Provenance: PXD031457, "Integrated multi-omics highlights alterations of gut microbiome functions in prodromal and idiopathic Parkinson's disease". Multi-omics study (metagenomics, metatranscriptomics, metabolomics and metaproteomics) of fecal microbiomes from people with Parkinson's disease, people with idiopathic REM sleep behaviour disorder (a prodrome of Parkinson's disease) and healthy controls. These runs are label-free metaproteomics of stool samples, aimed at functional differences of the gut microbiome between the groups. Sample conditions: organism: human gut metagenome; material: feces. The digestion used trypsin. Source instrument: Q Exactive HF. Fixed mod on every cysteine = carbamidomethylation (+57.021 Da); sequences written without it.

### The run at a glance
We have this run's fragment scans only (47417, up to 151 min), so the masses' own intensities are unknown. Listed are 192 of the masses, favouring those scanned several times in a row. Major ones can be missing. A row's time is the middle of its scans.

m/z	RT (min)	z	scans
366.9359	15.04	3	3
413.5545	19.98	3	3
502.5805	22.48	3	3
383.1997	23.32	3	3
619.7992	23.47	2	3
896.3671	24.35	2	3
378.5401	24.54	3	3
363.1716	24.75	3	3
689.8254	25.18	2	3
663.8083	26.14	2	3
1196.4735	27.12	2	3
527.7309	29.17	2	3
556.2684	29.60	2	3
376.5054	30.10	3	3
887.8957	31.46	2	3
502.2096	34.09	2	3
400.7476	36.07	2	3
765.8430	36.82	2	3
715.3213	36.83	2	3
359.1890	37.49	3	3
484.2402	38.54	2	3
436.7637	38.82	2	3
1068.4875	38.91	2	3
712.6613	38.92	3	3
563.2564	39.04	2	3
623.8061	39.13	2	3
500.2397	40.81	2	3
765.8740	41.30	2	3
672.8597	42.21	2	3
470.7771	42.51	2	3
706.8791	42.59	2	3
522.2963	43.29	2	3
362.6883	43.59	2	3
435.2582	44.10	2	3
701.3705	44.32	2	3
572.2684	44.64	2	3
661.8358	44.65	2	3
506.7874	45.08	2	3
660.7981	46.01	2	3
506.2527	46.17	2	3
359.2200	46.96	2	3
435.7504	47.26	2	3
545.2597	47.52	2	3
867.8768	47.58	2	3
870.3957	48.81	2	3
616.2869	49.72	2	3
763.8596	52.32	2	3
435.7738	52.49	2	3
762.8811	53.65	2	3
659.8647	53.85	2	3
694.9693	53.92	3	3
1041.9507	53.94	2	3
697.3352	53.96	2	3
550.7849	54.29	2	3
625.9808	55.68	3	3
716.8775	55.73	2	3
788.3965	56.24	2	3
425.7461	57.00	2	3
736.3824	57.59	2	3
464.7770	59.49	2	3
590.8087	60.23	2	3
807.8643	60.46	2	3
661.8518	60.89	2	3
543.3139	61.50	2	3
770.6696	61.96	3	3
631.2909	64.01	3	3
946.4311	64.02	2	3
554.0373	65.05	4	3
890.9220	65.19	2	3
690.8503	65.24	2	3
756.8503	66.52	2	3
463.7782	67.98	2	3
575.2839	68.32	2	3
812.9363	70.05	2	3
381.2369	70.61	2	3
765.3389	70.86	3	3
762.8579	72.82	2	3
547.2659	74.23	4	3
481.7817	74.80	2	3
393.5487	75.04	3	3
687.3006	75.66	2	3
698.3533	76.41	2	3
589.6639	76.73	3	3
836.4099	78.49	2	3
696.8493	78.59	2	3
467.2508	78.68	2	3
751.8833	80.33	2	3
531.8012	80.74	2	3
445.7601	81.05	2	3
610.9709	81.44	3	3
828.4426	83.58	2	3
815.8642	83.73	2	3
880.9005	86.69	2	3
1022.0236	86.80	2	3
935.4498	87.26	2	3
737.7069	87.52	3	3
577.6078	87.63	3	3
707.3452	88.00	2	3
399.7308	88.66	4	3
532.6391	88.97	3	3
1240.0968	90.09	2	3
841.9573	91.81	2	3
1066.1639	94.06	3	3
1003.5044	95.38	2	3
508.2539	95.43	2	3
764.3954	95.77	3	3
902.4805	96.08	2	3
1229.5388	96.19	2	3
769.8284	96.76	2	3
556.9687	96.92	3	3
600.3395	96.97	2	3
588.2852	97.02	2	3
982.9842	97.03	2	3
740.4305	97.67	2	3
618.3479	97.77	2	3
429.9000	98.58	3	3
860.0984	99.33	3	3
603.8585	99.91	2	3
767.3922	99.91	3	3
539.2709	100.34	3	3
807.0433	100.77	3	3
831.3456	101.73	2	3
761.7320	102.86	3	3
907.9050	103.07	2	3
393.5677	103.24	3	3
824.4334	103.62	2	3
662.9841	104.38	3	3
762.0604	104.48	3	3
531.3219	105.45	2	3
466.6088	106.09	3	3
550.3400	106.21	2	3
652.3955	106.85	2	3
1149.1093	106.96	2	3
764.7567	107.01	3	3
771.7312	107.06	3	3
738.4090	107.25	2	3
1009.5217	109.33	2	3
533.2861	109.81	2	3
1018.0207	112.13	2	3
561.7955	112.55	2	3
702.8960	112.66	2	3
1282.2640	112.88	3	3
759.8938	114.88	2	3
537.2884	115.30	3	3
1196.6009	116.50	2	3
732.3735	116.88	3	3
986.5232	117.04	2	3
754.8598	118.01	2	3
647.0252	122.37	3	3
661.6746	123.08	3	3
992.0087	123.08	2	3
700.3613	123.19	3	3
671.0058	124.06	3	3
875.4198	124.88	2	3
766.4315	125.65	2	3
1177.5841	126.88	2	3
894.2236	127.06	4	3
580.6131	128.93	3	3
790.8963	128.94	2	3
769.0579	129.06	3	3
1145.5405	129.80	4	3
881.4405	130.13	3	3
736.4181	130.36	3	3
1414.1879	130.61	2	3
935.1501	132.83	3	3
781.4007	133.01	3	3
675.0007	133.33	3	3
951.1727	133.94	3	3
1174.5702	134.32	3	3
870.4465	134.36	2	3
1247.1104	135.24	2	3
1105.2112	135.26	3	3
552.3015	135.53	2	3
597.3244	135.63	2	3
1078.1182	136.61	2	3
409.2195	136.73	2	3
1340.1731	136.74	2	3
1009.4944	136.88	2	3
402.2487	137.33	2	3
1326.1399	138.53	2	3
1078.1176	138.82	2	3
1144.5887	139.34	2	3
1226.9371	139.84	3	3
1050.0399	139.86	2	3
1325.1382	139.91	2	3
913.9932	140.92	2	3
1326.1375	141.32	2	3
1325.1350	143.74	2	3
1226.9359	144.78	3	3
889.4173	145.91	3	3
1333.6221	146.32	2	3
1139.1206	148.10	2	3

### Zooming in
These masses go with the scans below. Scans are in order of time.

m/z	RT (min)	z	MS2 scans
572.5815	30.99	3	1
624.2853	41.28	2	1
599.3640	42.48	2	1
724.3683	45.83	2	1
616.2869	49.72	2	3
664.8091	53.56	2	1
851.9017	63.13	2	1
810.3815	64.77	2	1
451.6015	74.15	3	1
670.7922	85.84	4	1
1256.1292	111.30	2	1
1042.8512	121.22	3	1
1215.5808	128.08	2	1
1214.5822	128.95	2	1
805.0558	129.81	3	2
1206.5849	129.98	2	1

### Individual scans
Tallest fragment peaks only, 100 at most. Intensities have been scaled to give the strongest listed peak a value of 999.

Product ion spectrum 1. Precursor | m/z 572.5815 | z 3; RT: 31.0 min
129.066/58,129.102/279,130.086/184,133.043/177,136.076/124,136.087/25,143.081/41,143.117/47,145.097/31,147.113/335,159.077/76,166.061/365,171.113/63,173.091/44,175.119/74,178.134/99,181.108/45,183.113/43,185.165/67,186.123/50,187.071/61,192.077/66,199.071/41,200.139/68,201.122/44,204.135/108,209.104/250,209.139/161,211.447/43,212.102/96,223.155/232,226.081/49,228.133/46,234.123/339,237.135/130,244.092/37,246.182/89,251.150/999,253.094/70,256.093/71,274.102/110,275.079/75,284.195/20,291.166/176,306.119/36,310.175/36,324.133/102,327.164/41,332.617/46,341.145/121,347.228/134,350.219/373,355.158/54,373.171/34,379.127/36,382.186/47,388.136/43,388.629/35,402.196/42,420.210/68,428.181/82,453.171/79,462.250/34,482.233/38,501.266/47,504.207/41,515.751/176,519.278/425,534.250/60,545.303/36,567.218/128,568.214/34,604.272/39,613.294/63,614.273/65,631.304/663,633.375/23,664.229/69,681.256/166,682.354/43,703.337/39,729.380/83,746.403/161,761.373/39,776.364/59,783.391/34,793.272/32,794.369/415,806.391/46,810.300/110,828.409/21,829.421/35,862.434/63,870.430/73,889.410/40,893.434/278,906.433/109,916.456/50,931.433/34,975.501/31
Candidate: AHDENNECNIGDTVK - 99%
Annotation: 129.102 [y1-H2O+] | 130.086 [y1-NH3+] | 133.043 [immonium C(cam)] | 147.113 [y1+] | 181.108 [a2+] | 209.104 [b2+] | 246.182 [y2+] | 256.093 [int. GDT-H2O] | 274.102 [int. GDT] | 306.119 [b3-H2O+] | 324.133 [b3+] | 332.617 [b6-NH3++] | 347.228 [y3+] | 373.171 [int. GDTV] | 453.171 [b4+] | 462.250 [y4+] | 501.266 [y5-H2O+] | 519.278 [y5+] | 567.218 [b5+] | 664.229 [b6-NH3+] | 681.256 [b6+] | 729.380 [y7-NH3+] | 746.403 [y7+] | 793.272 [b7-NH3+] | 810.300 [b7+] | 889.410 [y8-NH3+] | 906.433 [y8+]

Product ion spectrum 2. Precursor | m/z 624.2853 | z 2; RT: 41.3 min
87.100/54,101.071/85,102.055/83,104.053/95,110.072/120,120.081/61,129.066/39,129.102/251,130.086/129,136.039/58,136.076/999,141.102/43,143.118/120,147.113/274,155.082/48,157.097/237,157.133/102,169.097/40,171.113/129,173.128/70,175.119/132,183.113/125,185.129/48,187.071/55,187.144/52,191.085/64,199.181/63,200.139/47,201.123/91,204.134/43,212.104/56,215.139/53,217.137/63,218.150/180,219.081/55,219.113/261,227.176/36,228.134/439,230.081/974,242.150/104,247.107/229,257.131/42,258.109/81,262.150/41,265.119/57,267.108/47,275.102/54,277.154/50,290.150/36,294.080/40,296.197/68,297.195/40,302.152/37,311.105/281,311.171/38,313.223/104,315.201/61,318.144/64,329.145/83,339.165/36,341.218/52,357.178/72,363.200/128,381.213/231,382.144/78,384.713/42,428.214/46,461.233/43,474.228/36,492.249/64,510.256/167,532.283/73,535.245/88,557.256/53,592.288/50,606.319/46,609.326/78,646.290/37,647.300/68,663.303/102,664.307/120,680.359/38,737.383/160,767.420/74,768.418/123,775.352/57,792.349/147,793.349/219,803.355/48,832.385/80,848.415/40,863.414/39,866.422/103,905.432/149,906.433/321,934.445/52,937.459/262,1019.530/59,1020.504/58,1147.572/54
Candidate: YM(+15.99)AEGAVEYAK - 99%
Annotation: 102.055 [immonium E] | 104.053 [immonium M] | 129.102 [y1-H2O+] | 130.086 [y1-NH3+] | 136.076 [immonium Y] | 147.113 [y1+] | 200.139 [y2-H2O+] | 201.123 [y2-NH3+] | 218.150 [y2+] | 228.134 [int. GAV] | 247.107 [b2-CH4SO+] | 258.109 [int. AEG] | 311.105 [b2+] | 318.144 [b3-CH4SO+] | 329.145 [int. AEGA] | 357.178 [int. EGAV] | 363.200 [y3-H2O+] | 381.213 [y3+] | 382.144 [b3+] | 492.249 [y4-H2O+] | 510.256 [y4+] | 592.288 [p-CH4SO++] | 609.326 [y5+] | 680.359 [y6+] | 737.383 [y7+] | 803.355 [b8-CH4SO+] | 848.415 [y8-H2O+] | 866.422 [y8+] | 937.459 [y9+] | 1020.504 [y10-CH4SO+]

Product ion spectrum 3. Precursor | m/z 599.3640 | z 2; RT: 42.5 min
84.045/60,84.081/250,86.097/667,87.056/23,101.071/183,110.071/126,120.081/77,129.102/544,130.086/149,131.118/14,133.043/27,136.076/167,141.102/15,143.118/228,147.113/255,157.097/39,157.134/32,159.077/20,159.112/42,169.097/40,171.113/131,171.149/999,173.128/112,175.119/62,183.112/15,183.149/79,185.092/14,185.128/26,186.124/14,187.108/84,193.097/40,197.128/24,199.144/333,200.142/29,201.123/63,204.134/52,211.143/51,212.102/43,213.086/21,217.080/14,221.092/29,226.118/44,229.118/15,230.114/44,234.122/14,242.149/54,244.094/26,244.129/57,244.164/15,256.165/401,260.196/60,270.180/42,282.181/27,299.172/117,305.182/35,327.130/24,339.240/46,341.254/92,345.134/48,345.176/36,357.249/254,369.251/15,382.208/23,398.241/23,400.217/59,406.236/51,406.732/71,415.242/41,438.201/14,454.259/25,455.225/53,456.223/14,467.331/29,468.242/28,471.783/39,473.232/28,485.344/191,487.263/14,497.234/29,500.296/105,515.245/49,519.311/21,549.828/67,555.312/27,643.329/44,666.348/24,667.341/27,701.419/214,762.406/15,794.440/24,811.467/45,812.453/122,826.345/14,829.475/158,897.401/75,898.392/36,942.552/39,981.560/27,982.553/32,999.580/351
Candidate: VVGLQTDKPLK - 99%
Annotation: 84.045 [immonium Q-NH3] | 84.081 [immonium K-NH3] | 86.097 [immonium L/I] | 101.071 [immonium Q] | 129.102 [y1-H2O+] | 130.086 [y1-NH3+] | 143.118 [int. GL-CO] | 147.113 [y1+] | 157.097 [int. VG] | 171.113 [int. GL] | 171.149 [a2+] | 183.149 [int. PL-CO] | 199.144 [b2+] | 211.143 [int. PL] | 212.102 [int. QT-H2O] | 217.080 [int. TD] | 230.114 [int. QT] | 242.149 [int. LQ] | 244.129 [int. DK] | 256.165 [b3+] | 260.196 [y2+] | 270.180 [int. VGL] | 299.172 [int. GLQ] | 339.240 [y3-H2O+] | 341.254 [a4+] | 345.176 [int. TDK] | 357.249 [y3+] | 369.251 [b4+] | 398.241 [int. VGLQ] | 400.217 [int. GLQT] | 406.236 [y7-H2O++] | 406.732 [y7-NH3++] | 415.242 [y7++] | 467.331 [y4-H2O+] | 471.783 [y8++] | 473.232 [int. QTDK] | 485.344 [y4+] | 500.296 [y9++] | 549.828 [y10++] | 701.419 [y6+] | 811.467 [y7-H2O+] | 812.453 [y7-NH3+] | 829.475 [y7+] | 942.552 [y8+] | 982.553 [y9-NH3+] | 999.580 [y9+]

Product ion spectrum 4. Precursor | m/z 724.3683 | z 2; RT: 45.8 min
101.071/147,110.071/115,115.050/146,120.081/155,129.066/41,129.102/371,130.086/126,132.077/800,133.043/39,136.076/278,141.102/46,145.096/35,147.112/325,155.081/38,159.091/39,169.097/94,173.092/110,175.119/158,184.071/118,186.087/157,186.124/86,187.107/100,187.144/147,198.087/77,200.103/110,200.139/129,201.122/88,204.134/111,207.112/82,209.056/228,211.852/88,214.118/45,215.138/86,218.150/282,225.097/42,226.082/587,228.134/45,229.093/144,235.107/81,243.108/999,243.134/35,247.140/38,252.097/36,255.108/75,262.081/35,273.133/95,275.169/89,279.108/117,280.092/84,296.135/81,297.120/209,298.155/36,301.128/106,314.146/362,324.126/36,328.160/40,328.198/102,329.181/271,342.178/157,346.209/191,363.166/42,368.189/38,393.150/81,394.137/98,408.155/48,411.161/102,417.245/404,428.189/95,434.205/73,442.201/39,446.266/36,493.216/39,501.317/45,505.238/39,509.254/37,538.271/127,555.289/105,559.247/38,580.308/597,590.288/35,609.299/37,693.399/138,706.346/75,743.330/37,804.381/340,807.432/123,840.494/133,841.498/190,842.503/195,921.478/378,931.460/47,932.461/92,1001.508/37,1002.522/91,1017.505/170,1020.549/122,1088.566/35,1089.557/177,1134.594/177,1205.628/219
Candidate: NQANVNNIYAQAK - 99%
Annotation: 101.071 [immonium Q] | 129.102 [y1-H2O+] | 130.086 [y1-NH3+] | 136.076 [immonium Y] | 147.112 [y1+] | 186.087 [int. AN] | 186.124 [int. NV-CO] | 200.103 [int. QA] | 200.139 [y2-H2O+] | 201.122 [y2-NH3+] | 207.112 [int. YA-CO] | 214.118 [int. NV] | 218.150 [y2+] | 225.097 [b2-H2O+] | 226.082 [b2-NH3+] | 228.134 [int. NI] | 229.093 [int. NN] | 235.107 [int. YA] | 243.108 [b2+] | 296.135 [b3-H2O+] | 297.120 [b3-NH3+] | 314.146 [b3+] | 328.160 [int. NVN] | 328.198 [y3-H2O+] | 329.181 [y3-NH3+] | 342.178 [int. NNI] | 346.209 [y3+] | 363.166 [int. YAQ] | 411.161 [b4-NH3+] | 417.245 [y4+] | 428.189 [b4+] | 434.205 [int. YAQA] | 442.201 [int. NVNN] | 505.238 [int. NNIY] | 580.308 [y5+] | 693.399 [y6+] | 807.432 [y7+] | 921.478 [y8+] | 1020.549 [y9+] | 1134.594 [y10+] | 1205.628 [y11+]

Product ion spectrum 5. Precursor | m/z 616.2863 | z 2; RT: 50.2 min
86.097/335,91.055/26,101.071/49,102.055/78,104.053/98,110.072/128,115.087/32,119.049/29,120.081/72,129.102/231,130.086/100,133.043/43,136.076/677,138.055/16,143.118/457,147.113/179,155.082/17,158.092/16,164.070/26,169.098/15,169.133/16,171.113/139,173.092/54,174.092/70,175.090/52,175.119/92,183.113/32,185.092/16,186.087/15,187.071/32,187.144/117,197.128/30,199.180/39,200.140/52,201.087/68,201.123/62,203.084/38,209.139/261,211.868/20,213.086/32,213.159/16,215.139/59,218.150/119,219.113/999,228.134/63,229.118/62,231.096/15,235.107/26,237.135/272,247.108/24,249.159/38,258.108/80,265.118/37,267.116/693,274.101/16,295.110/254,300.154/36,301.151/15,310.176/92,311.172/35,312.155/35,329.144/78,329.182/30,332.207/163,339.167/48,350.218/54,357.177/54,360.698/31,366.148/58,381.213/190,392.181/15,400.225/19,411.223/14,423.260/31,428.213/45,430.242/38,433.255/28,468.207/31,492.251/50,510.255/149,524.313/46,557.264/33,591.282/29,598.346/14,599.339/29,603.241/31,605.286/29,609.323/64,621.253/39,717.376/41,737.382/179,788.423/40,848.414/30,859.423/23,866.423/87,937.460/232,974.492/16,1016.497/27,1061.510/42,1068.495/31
Against scan 2, this peptide measures about 16.00 Da lighter. The peaks in common include that scan's y1+, y2+, y3+, y4+, y5+, y7+, y8+ and y9+. Moved by the same mass: that scan's b2+ to 295.110, b3+ to 366.148.
Candidate: YMAEGAVEYAK - 99%
Annotation: 102.055 [immonium E] | 104.053 [immonium M] | 129.102 [y1-H2O+] | 130.086 [y1-NH3+] | 136.076 [immonium Y] | 147.113 [y1+] | 200.140 [y2-H2O+] | 201.123 [y2-NH3+] | 218.150 [y2+] | 228.134 [int. GAV] | 258.108 [int. AEG] | 267.116 [a2+] | 295.110 [b2+] | 300.154 [int. AVE] | 329.144 [int. AEGA] | 357.177 [int. EGAV] | 366.148 [b3+] | 381.213 [y3+] | 392.181 [int. VEY] | 510.255 [y4+] | 609.323 [y5+] | 737.382 [y7+] | 848.414 [y8-H2O+] | 866.423 [y8+] | 937.460 [y9+] | 1068.495 [y10+]

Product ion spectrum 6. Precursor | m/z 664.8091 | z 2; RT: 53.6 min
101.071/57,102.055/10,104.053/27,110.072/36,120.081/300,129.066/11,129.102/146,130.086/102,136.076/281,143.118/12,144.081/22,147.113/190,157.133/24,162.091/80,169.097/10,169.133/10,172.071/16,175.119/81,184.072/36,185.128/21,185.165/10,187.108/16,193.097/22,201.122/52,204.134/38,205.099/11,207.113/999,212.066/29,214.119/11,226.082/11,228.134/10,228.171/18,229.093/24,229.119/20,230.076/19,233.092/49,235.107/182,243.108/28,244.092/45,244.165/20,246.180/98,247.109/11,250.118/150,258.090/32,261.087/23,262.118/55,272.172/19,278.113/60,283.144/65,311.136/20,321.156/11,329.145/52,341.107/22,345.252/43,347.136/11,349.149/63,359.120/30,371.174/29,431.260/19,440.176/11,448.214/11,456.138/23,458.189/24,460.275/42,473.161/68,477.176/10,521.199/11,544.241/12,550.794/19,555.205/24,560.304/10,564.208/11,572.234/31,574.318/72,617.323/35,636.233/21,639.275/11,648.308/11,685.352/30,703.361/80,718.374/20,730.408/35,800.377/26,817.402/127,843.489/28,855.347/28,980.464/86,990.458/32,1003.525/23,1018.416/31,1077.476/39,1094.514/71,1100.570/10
Candidate: SFNYNENDVVK - 99%
Annotation: 102.055 [immonium E] | 120.081 [immonium F] | 129.102 [y1-H2O+] | 130.086 [y1-NH3+] | 136.076 [immonium Y] | 147.113 [y1+] | 207.113 [a2+] | 226.082 [int. NE-H2O] | 228.171 [y2-H2O+] | 230.076 [int. ND] | 235.107 [b2+] | 244.092 [int. NE] | 246.180 [y2+] | 250.118 [int. NY-CO] | 262.118 [int. FN] | 278.113 [int. NY] | 321.156 [a3+] | 329.145 [int. NDV] | 341.107 [int. END-H2O] | 345.252 [y3+] | 349.149 [b3+] | 359.120 [int. END] | 458.189 [int. ENDV] | 460.275 [y4+] | 473.161 [int. NEND] | 521.199 [int. NYNE] | 574.318 [y5+] | 685.352 [y6-H2O+] | 703.361 [y6+] | 800.377 [y7-NH3+] | 817.402 [y7+] | 980.464 [y8+] | 1077.476 [y9-NH3+] | 1094.514 [y9+]

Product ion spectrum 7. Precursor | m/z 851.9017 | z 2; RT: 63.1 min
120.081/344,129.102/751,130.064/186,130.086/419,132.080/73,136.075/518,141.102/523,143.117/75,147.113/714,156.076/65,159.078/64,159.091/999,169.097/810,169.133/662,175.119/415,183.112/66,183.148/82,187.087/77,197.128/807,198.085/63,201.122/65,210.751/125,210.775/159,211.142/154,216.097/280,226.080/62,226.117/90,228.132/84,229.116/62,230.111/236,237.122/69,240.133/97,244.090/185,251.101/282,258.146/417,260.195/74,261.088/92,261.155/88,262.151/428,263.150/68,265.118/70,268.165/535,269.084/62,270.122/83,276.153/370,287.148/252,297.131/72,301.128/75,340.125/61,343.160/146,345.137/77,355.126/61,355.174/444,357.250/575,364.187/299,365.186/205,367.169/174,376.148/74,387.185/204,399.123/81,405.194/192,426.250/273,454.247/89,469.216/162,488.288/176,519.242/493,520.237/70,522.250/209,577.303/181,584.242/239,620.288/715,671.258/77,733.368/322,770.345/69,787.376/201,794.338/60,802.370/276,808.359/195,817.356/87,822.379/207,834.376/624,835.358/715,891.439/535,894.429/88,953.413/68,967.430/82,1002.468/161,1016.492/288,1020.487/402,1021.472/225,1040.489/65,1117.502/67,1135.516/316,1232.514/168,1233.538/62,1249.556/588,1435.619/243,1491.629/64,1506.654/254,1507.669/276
Candidate: VPAWNDEGTLTNEEK - 99%
Annotation: 129.102 [y1-H2O+] | 130.086 [y1-NH3+] | 141.102 [int. PA-CO] | 147.113 [y1+] | 159.078 [int. GT] | 159.091 [immonium W] | 169.097 [int. PA] | 169.133 [a2+] | 197.128 [b2+] | 198.085 [int. TN-H2O] | 216.097 [int. TN] | 226.080 [int. NE-H2O] | 244.090 [int. NE] | 258.146 [y2-H2O+] | 268.165 [b3+] | 276.153 [y2+] | 301.128 [int. WN] | 345.137 [int. TNE] | 355.174 [int. PAW] | 387.185 [y3-H2O+] | 405.194 [y3+] | 426.250 [a4+] | 454.247 [b4+] | 469.216 [int. PAWN] | 519.242 [y4+] | 584.242 [int. PAWND] | 620.288 [y5+] | 733.368 [y6+] | 794.338 [b7-H2O+] | 802.370 [y14++] | 891.439 [y8+] | 953.413 [b9-NH3+] | 1002.468 [y9-H2O+] | 1020.487 [y9+] | 1117.502 [y10-H2O+] | 1135.516 [y10+] | 1232.514 [y11-NH3+] | 1249.556 [y11+] | 1435.619 [y12+] | 1506.654 [y13+] | 1507.669 [y13+ 13C]

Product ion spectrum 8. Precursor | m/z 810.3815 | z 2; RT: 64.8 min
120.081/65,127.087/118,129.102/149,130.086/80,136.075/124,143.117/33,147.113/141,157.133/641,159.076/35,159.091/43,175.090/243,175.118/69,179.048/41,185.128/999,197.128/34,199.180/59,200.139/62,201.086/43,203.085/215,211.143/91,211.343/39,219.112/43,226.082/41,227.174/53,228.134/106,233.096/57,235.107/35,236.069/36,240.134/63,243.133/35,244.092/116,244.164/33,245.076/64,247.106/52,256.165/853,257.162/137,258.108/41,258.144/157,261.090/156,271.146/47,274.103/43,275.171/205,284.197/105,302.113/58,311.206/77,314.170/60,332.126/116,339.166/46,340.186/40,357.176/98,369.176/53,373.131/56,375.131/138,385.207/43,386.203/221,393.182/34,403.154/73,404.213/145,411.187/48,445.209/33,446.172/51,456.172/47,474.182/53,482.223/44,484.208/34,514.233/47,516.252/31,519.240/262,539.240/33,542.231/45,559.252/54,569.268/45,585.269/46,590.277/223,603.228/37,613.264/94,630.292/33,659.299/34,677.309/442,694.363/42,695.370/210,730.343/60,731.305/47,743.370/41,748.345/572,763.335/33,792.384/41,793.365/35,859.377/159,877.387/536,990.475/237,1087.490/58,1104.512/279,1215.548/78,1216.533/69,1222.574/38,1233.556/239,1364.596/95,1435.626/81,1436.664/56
Candidate: ALAMENLEASADEQK - 99%
Annotation: 129.102 [y1-H2O+] | 130.086 [y1-NH3+] | 147.113 [y1+] | 157.133 [a2+] | 159.076 [int. AS] | 175.090 [int. AM-CO] | 185.128 [b2+] | 200.139 [int. NL-CO] | 201.086 [int. EA] | 203.085 [int. AM] | 226.082 [int. EN-H2O] | 228.134 [int. NL] | 233.096 [int. ME-CO] | 243.133 [int. LE] | 244.092 [int. EN] | 245.076 [int. DE] | 256.165 [b3+] | 257.162 [y2-H2O+] | 258.108 [int. EQ] | 258.144 [y2-NH3+] | 261.090 [int. ME] | 274.103 [int. SAD] | 275.171 [y2+] | 314.170 [int. LEA] | 332.126 [int. AME] | 339.166 [int. ENL-H2O] | 357.176 [int. ENL] | 375.131 [int. MEN] | 386.203 [y3-H2O+] | 404.213 [y3+] | 445.209 [int. LAME] | 446.172 [int. AMEN] | 516.252 [b5+] | 519.240 [y4+] | 590.277 [y5+] | 613.264 [b6-NH3+] | 630.292 [b6+] | 659.299 [y6-H2O+] | 677.309 [y6+] | 743.370 [b7+] | 748.345 [y7+] | 859.377 [y8-H2O+] | 877.387 [y8+] | 990.475 [y9+] | 1087.490 [y10-NH3+] | 1104.512 [y10+] | 1215.548 [y11-H2O+] | 1233.556 [y11+] | 1364.596 [y12+] | 1435.626 [y13+]

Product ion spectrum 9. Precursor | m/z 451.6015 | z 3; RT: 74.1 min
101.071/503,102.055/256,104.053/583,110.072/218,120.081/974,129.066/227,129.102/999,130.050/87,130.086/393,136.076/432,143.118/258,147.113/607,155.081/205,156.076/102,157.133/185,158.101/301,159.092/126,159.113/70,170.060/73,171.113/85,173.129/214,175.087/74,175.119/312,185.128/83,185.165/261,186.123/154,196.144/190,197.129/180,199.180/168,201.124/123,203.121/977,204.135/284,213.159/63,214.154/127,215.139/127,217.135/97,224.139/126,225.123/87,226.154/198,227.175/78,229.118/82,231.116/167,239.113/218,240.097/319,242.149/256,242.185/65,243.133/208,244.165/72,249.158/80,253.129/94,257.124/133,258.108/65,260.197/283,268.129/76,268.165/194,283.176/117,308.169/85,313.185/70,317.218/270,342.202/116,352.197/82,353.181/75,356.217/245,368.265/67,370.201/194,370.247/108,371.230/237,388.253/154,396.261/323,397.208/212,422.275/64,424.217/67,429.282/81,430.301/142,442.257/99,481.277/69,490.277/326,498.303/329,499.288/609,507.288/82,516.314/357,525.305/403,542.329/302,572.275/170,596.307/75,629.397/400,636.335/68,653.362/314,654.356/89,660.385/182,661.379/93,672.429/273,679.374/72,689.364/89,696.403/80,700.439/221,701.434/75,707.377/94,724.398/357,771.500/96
Candidate: KPGIEQALQQLK - 99%
Annotation: 101.071 [immonium Q] | 102.055 [immonium E] | 129.102 [y1-H2O+] | 130.086 [y1-NH3+] | 147.113 [y1+] | 226.154 [b2+] | 242.185 [y2-H2O+] | 260.197 [y2+] | 268.165 [int. PGI] | 283.176 [b3+] | 313.185 [int. QAL] | 368.265 [a4+] | 370.247 [y3-H2O+] | 371.230 [y3-NH3+] | 388.253 [y3+] | 396.261 [b4+] | 397.208 [int. PGIE] | 498.303 [y4-H2O+] | 499.288 [y4-NH3+] | 507.288 [b5-H2O+] | 516.314 [y4+] | 525.305 [b5+] | 596.307 [int. PGIEQA] | 629.397 [y5+] | 636.335 [b6-NH3+] | 653.362 [b6+] | 696.403 [a7+] | 700.439 [y6+] | 707.377 [b7-NH3+] | 724.398 [b7+]

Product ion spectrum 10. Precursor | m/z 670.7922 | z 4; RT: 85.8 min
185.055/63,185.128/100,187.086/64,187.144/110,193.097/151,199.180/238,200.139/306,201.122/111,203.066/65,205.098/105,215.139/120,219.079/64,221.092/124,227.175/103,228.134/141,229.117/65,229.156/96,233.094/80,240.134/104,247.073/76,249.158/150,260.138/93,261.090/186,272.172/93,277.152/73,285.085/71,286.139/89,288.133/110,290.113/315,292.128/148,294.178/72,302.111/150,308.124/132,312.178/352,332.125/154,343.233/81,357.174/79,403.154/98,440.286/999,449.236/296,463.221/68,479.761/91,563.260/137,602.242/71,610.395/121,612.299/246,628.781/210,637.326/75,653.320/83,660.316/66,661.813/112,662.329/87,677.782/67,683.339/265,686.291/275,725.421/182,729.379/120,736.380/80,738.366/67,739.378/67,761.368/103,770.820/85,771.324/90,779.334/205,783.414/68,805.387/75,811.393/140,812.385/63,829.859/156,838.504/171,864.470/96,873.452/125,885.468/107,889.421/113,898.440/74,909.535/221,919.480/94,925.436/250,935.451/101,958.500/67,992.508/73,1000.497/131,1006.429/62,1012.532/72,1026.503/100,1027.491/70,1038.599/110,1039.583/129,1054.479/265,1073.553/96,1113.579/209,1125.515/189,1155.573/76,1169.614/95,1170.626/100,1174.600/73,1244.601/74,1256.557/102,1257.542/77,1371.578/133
Candidate: GSYLDSDGNLTWDMAENQAYHHR - 99%
Annotation: 290.113 [b3-H2O+] | 308.124 [b3+] | 312.178 [y2+] | 332.125 [int. MAE] | 449.236 [y3+] | 463.221 [y7++] | 563.260 [y9++] | 612.299 [y4+] | 628.781 [y10++] | 677.782 [y11-NH3++] | 683.339 [y5+] | 686.291 [y11++] | 770.820 [y12-NH3++] | 771.324 [y12-NH3++ 13C] | 779.334 [y12++] | 811.393 [y6+] | 829.859 [y13++] | 925.436 [y7+] | 1054.479 [y8+] | 1125.515 [y9+] | 1256.557 [y10+] | 1371.578 [y11+]

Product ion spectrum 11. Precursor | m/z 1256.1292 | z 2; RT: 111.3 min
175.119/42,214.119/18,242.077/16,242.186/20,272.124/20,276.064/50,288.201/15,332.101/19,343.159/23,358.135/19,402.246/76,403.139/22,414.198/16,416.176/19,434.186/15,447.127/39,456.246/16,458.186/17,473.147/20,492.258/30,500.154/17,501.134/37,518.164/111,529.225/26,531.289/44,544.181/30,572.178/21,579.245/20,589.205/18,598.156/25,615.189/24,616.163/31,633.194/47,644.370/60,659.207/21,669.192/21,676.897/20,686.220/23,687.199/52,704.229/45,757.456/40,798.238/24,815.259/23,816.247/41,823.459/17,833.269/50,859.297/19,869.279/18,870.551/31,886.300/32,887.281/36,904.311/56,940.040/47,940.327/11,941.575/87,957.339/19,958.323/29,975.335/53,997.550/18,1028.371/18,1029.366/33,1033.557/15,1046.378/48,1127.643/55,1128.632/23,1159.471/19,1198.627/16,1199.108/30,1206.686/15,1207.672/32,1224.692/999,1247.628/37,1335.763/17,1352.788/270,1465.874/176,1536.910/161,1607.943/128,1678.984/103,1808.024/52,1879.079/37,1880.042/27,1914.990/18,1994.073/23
Candidate: DCGNADAEAAALKPGEALLLENLR - 99%
Annotation: 175.119 [y1+] | 214.119 [int. AAA] | 242.186 [int. LK] | 272.124 [int. AEA] | 276.064 [b2+] | 288.201 [y2+] | 332.101 [int. CGN] | 343.159 [int. AEAA] | 358.135 [int. GNAD] | 402.246 [y3+] | 403.139 [int. CGNA] | 447.127 [b4+] | 500.154 [b5-H2O+] | 501.134 [b5-NH3+] | 518.164 [b5+] | 531.289 [y4+] | 615.189 [b6-H2O+] | 616.163 [b6-NH3+] | 633.194 [b6+] | 644.370 [y5+] | 676.897 [y12++] | 686.220 [b7-H2O+] | 687.199 [b7-NH3+] | 704.229 [b7+] | 757.456 [y6+] | 815.259 [b8-H2O+] | 816.247 [b8-NH3+] | 833.269 [b8+] | 870.551 [y7+] | 886.300 [b9-H2O+] | 887.281 [b9-NH3+] | 904.311 [b9+] | 940.040 [y18++] | 941.575 [y8+] | 957.339 [b10-H2O+] | 958.323 [b10-NH3+] | 975.335 [b10+] | 997.550 [y19++] | 1028.371 [b11-H2O+] | 1029.366 [b11-NH3+] | 1046.378 [b11+] | 1127.643 [y10+] | 1159.471 [b12+] | 1198.627 [y23++] | 1206.686 [y11-H2O+] | 1207.672 [y11-NH3+] | 1224.692 [y11+] | 1247.628 [p-NH3++] | 1335.763 [y12-NH3+] | 1352.788 [y12+] | 1465.874 [y13+] | 1536.910 [y14+] | 1607.943 [y15+] | 1678.984 [y16+] | 1808.024 [y17+] | 1879.079 [y18+] | 1994.073 [y19+]

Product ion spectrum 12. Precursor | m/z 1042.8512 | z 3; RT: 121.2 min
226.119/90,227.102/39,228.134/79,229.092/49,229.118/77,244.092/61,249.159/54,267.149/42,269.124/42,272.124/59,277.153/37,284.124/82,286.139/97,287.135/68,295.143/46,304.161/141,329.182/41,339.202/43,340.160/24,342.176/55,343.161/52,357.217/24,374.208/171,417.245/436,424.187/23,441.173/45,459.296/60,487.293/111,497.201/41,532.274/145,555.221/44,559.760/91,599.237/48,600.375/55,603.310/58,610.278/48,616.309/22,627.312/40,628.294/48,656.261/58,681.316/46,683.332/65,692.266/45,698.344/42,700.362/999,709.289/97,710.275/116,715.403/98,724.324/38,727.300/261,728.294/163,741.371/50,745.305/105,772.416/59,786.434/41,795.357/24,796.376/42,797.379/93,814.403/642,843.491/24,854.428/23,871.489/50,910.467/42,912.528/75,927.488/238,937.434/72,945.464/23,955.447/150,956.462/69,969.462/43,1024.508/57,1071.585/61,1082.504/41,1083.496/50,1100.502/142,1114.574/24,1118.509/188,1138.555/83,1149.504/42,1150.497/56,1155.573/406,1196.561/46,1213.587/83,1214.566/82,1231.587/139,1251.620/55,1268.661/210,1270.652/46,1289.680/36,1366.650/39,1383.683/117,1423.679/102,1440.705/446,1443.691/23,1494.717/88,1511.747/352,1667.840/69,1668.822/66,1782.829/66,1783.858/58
Candidate: GAGTN(+0.98)GNTAPLYIIDGVAGDINNLNPADIER - 70% or GAGTNGN(+0.98)TAPLYIIDGVAGDINNLNPADIER - 25%
The peaks do not settle the modification site.
Annotation for the first candidate: 228.134 [int. IN] | 229.092 [int. NN] | 229.118 [int. ID] | 244.092 [int. AGD] | 249.159 [int. LY-CO] | 269.124 [b4-H2O+] | 272.124 [int. DGV] | 277.153 [int. LY] | 284.124 [int. PAD] | 286.139 [int. IDG] | 287.135 [b4+] | 304.161 [y2+] | 342.176 [int. INN] | 343.161 [int. DIN] | 374.208 [int. PLY] | 417.245 [y3+] | 441.173 [b6-H2O+] | 487.293 [int. PLYI] | 532.274 [y4+] | 555.221 [b7-H2O+] | 600.375 [int. PLYII] | 603.310 [y5+] | 656.261 [b8-H2O+] | 683.332 [y6-NH3+] | 700.362 [y6+] | 715.403 [int. PLYIID] | 727.300 [b9-H2O+] | 745.305 [b9+] | 797.379 [y7-NH3+] | 814.403 [y7+] | 910.467 [y8-NH3+] | 927.488 [y8+] | 937.434 [b11-H2O+] | 955.447 [b11+] | 1024.508 [y9-NH3+] | 1100.502 [b12-H2O+] | 1118.509 [b12+] | 1138.555 [y10-NH3+] | 1155.573 [y10+] | 1213.587 [b13-H2O+] | 1214.566 [b13-NH3+] | 1231.587 [b13+] | 1251.620 [y11-NH3+] | 1268.661 [y11+] | 1366.650 [y12-NH3+] | 1383.683 [y12+] | 1423.679 [y13-NH3+] | 1440.705 [y13+] | 1494.717 [y14-NH3+] | 1511.747 [y14+] | 1667.840 [y16+] | 1668.822 [b18-H2O+]

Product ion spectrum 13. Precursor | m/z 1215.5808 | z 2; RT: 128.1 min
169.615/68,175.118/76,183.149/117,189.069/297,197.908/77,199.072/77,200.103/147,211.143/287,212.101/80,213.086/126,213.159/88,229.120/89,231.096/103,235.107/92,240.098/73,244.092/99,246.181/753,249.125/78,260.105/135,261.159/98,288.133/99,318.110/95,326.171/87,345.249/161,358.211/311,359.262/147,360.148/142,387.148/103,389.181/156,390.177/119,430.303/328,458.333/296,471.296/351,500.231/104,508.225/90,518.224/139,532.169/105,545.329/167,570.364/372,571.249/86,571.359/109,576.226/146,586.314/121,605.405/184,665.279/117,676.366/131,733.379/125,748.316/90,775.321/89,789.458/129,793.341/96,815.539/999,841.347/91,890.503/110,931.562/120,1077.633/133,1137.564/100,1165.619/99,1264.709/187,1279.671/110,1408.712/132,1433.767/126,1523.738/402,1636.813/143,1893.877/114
Candidate: GMAQGM(+15.99)DTEDLWFDPLFLVVK isolated at M+2 - 75% or GMAQ(+0.98)GM(+15.99)DTEDLWFDPLFLVVK isolated at M+1 - 10%
A deamidated peptide is hard to tell from a heavier isotope of the unmodified one.
Annotation for the first candidate: 189.069 [b2+] | 246.181 [y2+] | 260.105 [b3+] | 326.171 [int. DPL] | 345.249 [y3+] | 358.211 [int. PLF] | 458.333 [y4+] | 471.296 [int. PLFL] | 570.364 [int. PLFLV] | 605.405 [y5+] | 815.539 [y7+] | 1077.633 [y9+]

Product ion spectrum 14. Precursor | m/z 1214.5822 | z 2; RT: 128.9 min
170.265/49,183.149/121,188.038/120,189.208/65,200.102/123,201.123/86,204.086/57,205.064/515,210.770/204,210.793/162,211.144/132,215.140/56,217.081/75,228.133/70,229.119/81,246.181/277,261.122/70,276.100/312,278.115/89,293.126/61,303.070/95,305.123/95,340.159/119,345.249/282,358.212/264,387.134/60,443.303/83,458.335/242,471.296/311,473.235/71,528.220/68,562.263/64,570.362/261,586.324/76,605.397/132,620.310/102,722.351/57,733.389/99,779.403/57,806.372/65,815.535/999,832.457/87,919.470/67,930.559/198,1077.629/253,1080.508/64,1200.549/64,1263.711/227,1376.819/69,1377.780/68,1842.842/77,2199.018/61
Candidate: GM(+15.99)AQGMDTEDLWFDPLFLVVK - 99%
Annotation: 183.149 [int. PL-CO] | 200.102 [int. AQ] | 201.123 [int. DL-CO] | 205.064 [b2+] | 211.144 [int. PL] | 217.081 [int. DT] | 229.119 [int. DL] | 246.181 [y2+] | 276.100 [b3+] | 340.159 [b4-CH4SO+] | 345.249 [y3+] | 358.212 [int. PLF] | 387.134 [b4-NH3+] | 458.335 [y4+] | 471.296 [int. PLFL] | 473.235 [int. FDPL] | 528.220 [b6-CH4SO+] | 562.263 [int. DLWF] | 570.362 [int. PLFLV] | 605.397 [y5+] | 815.535 [y7+] | 930.559 [y8+] | 1077.629 [y9+] | 1263.711 [y10+]

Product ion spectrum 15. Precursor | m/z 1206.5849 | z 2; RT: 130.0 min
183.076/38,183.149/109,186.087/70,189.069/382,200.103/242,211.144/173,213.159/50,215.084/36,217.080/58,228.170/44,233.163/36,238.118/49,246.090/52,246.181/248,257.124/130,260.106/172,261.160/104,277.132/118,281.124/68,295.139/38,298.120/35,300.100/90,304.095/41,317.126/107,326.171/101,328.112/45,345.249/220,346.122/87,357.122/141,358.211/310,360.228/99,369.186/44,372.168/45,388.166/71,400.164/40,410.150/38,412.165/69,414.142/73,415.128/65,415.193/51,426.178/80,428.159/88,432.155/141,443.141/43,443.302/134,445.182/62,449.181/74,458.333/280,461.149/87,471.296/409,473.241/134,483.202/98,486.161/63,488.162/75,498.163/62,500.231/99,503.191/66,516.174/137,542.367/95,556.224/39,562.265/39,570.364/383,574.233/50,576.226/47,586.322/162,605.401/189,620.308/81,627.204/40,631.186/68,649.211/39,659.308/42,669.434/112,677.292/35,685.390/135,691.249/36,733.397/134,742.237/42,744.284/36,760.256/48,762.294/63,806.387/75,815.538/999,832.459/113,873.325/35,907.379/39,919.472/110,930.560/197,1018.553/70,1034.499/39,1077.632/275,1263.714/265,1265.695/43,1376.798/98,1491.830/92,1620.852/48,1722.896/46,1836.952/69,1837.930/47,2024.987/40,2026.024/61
Against scan 14, the neutral mass is about 15.99 Da lighter. Shared peaks include scan 14's y2+, y3+, y4+, y5+, y7+, y8+, y9+ and y10+. Shifted by that mass: scan 14's b2+ to 189.069, b3+ to 260.106.
Candidate: GMAQGMDTEDLWFDPLFLVVK - 99%
Annotation: 189.069 [b2+] | 228.170 [y2-H2O+] | 246.181 [y2+] | 257.124 [int. AQG] | 260.106 [b3+] | 304.095 [int. GMD] | 317.126 [int. QGM] | 326.171 [int. DPL] | 328.112 [int. DTE-H2O] | 345.249 [y3+] | 346.122 [int. DTE] | 358.211 [int. PLF] | 360.228 [int. FLV] | 388.166 [b4+] | 428.159 [b5-NH3+] | 432.155 [int. QGMD] | 445.182 [b5+] | 449.181 [int. WFD] | 458.333 [y4+] | 461.149 [int. DTED] | 471.296 [int. PLFL] | 473.241 [int. FDPL] | 562.265 [int. DLWF] | 570.364 [int. PLFLV] | 576.226 [b6+] | 605.401 [y5+] | 669.434 [int. PLFLVV] | 691.249 [b7+] | 815.538 [y7+] | 930.560 [y8+] | 1077.632 [y9+] | 1263.714 [y10+] | 1376.798 [y11+] | 1491.830 [y12+] | 1620.852 [y13+] | 1836.952 [y15+] | 2024.987 [y17+]

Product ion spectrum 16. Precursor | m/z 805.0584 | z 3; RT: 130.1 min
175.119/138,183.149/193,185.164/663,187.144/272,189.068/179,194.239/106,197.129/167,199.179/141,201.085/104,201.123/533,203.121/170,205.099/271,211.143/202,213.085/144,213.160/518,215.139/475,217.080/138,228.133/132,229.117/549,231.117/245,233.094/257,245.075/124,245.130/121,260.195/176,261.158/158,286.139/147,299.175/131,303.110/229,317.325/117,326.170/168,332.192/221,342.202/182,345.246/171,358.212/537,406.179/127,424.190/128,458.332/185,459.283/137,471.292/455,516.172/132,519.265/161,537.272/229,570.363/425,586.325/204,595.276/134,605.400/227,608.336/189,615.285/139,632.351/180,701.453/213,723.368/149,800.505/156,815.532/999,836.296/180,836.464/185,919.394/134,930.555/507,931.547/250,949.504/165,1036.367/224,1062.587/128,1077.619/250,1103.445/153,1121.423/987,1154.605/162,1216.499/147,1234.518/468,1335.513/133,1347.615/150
Candidate: GMAQGMDTEDLWFDPLFLVVK isolated at M+1 - 90%
Annotation: 189.068 [b2+] | 345.246 [y3+] | 458.332 [y4+] | 605.400 [y5+] | 632.351 [y10++] | 701.453 [y6-NH3+] | 815.532 [y7+] | 930.555 [y8+] | 1036.367 [b10+] | 1077.619 [y9+] | 1335.513 [b12+]

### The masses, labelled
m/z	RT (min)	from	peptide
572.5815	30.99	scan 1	AHDENNECNIGDTVK
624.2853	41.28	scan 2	YM(+15.99)AEGAVEYAK
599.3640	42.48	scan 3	VVGLQTDKPLK
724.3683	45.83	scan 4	NQANVNNIYAQAK
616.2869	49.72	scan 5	YMAEGAVEYAK
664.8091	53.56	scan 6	SFNYNENDVVK
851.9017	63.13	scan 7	VPAWNDEGTLTNEEK
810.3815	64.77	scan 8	ALAMENLEASADEQK
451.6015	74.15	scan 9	KPGIEQALQQLK
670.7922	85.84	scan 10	GSYLDSDGNLTWDMAENQAYHHR
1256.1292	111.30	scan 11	DCGNADAEAAALKPGEALLLENLR
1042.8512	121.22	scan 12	GAGTN(+0.98)GNTAPLYIIDGVAGDINNLNPADIER (site uncertain)
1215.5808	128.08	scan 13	GMAQGM(+15.99)DTEDLWFDPLFLVVK isolated at M+2 (uncertain)
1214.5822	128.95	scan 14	GM(+15.99)AQGMDTEDLWFDPLFLVVK
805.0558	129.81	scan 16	GMAQGMDTEDLWFDPLFLVVK isolated at M+1
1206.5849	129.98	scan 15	GMAQGMDTEDLWFDPLFLVVK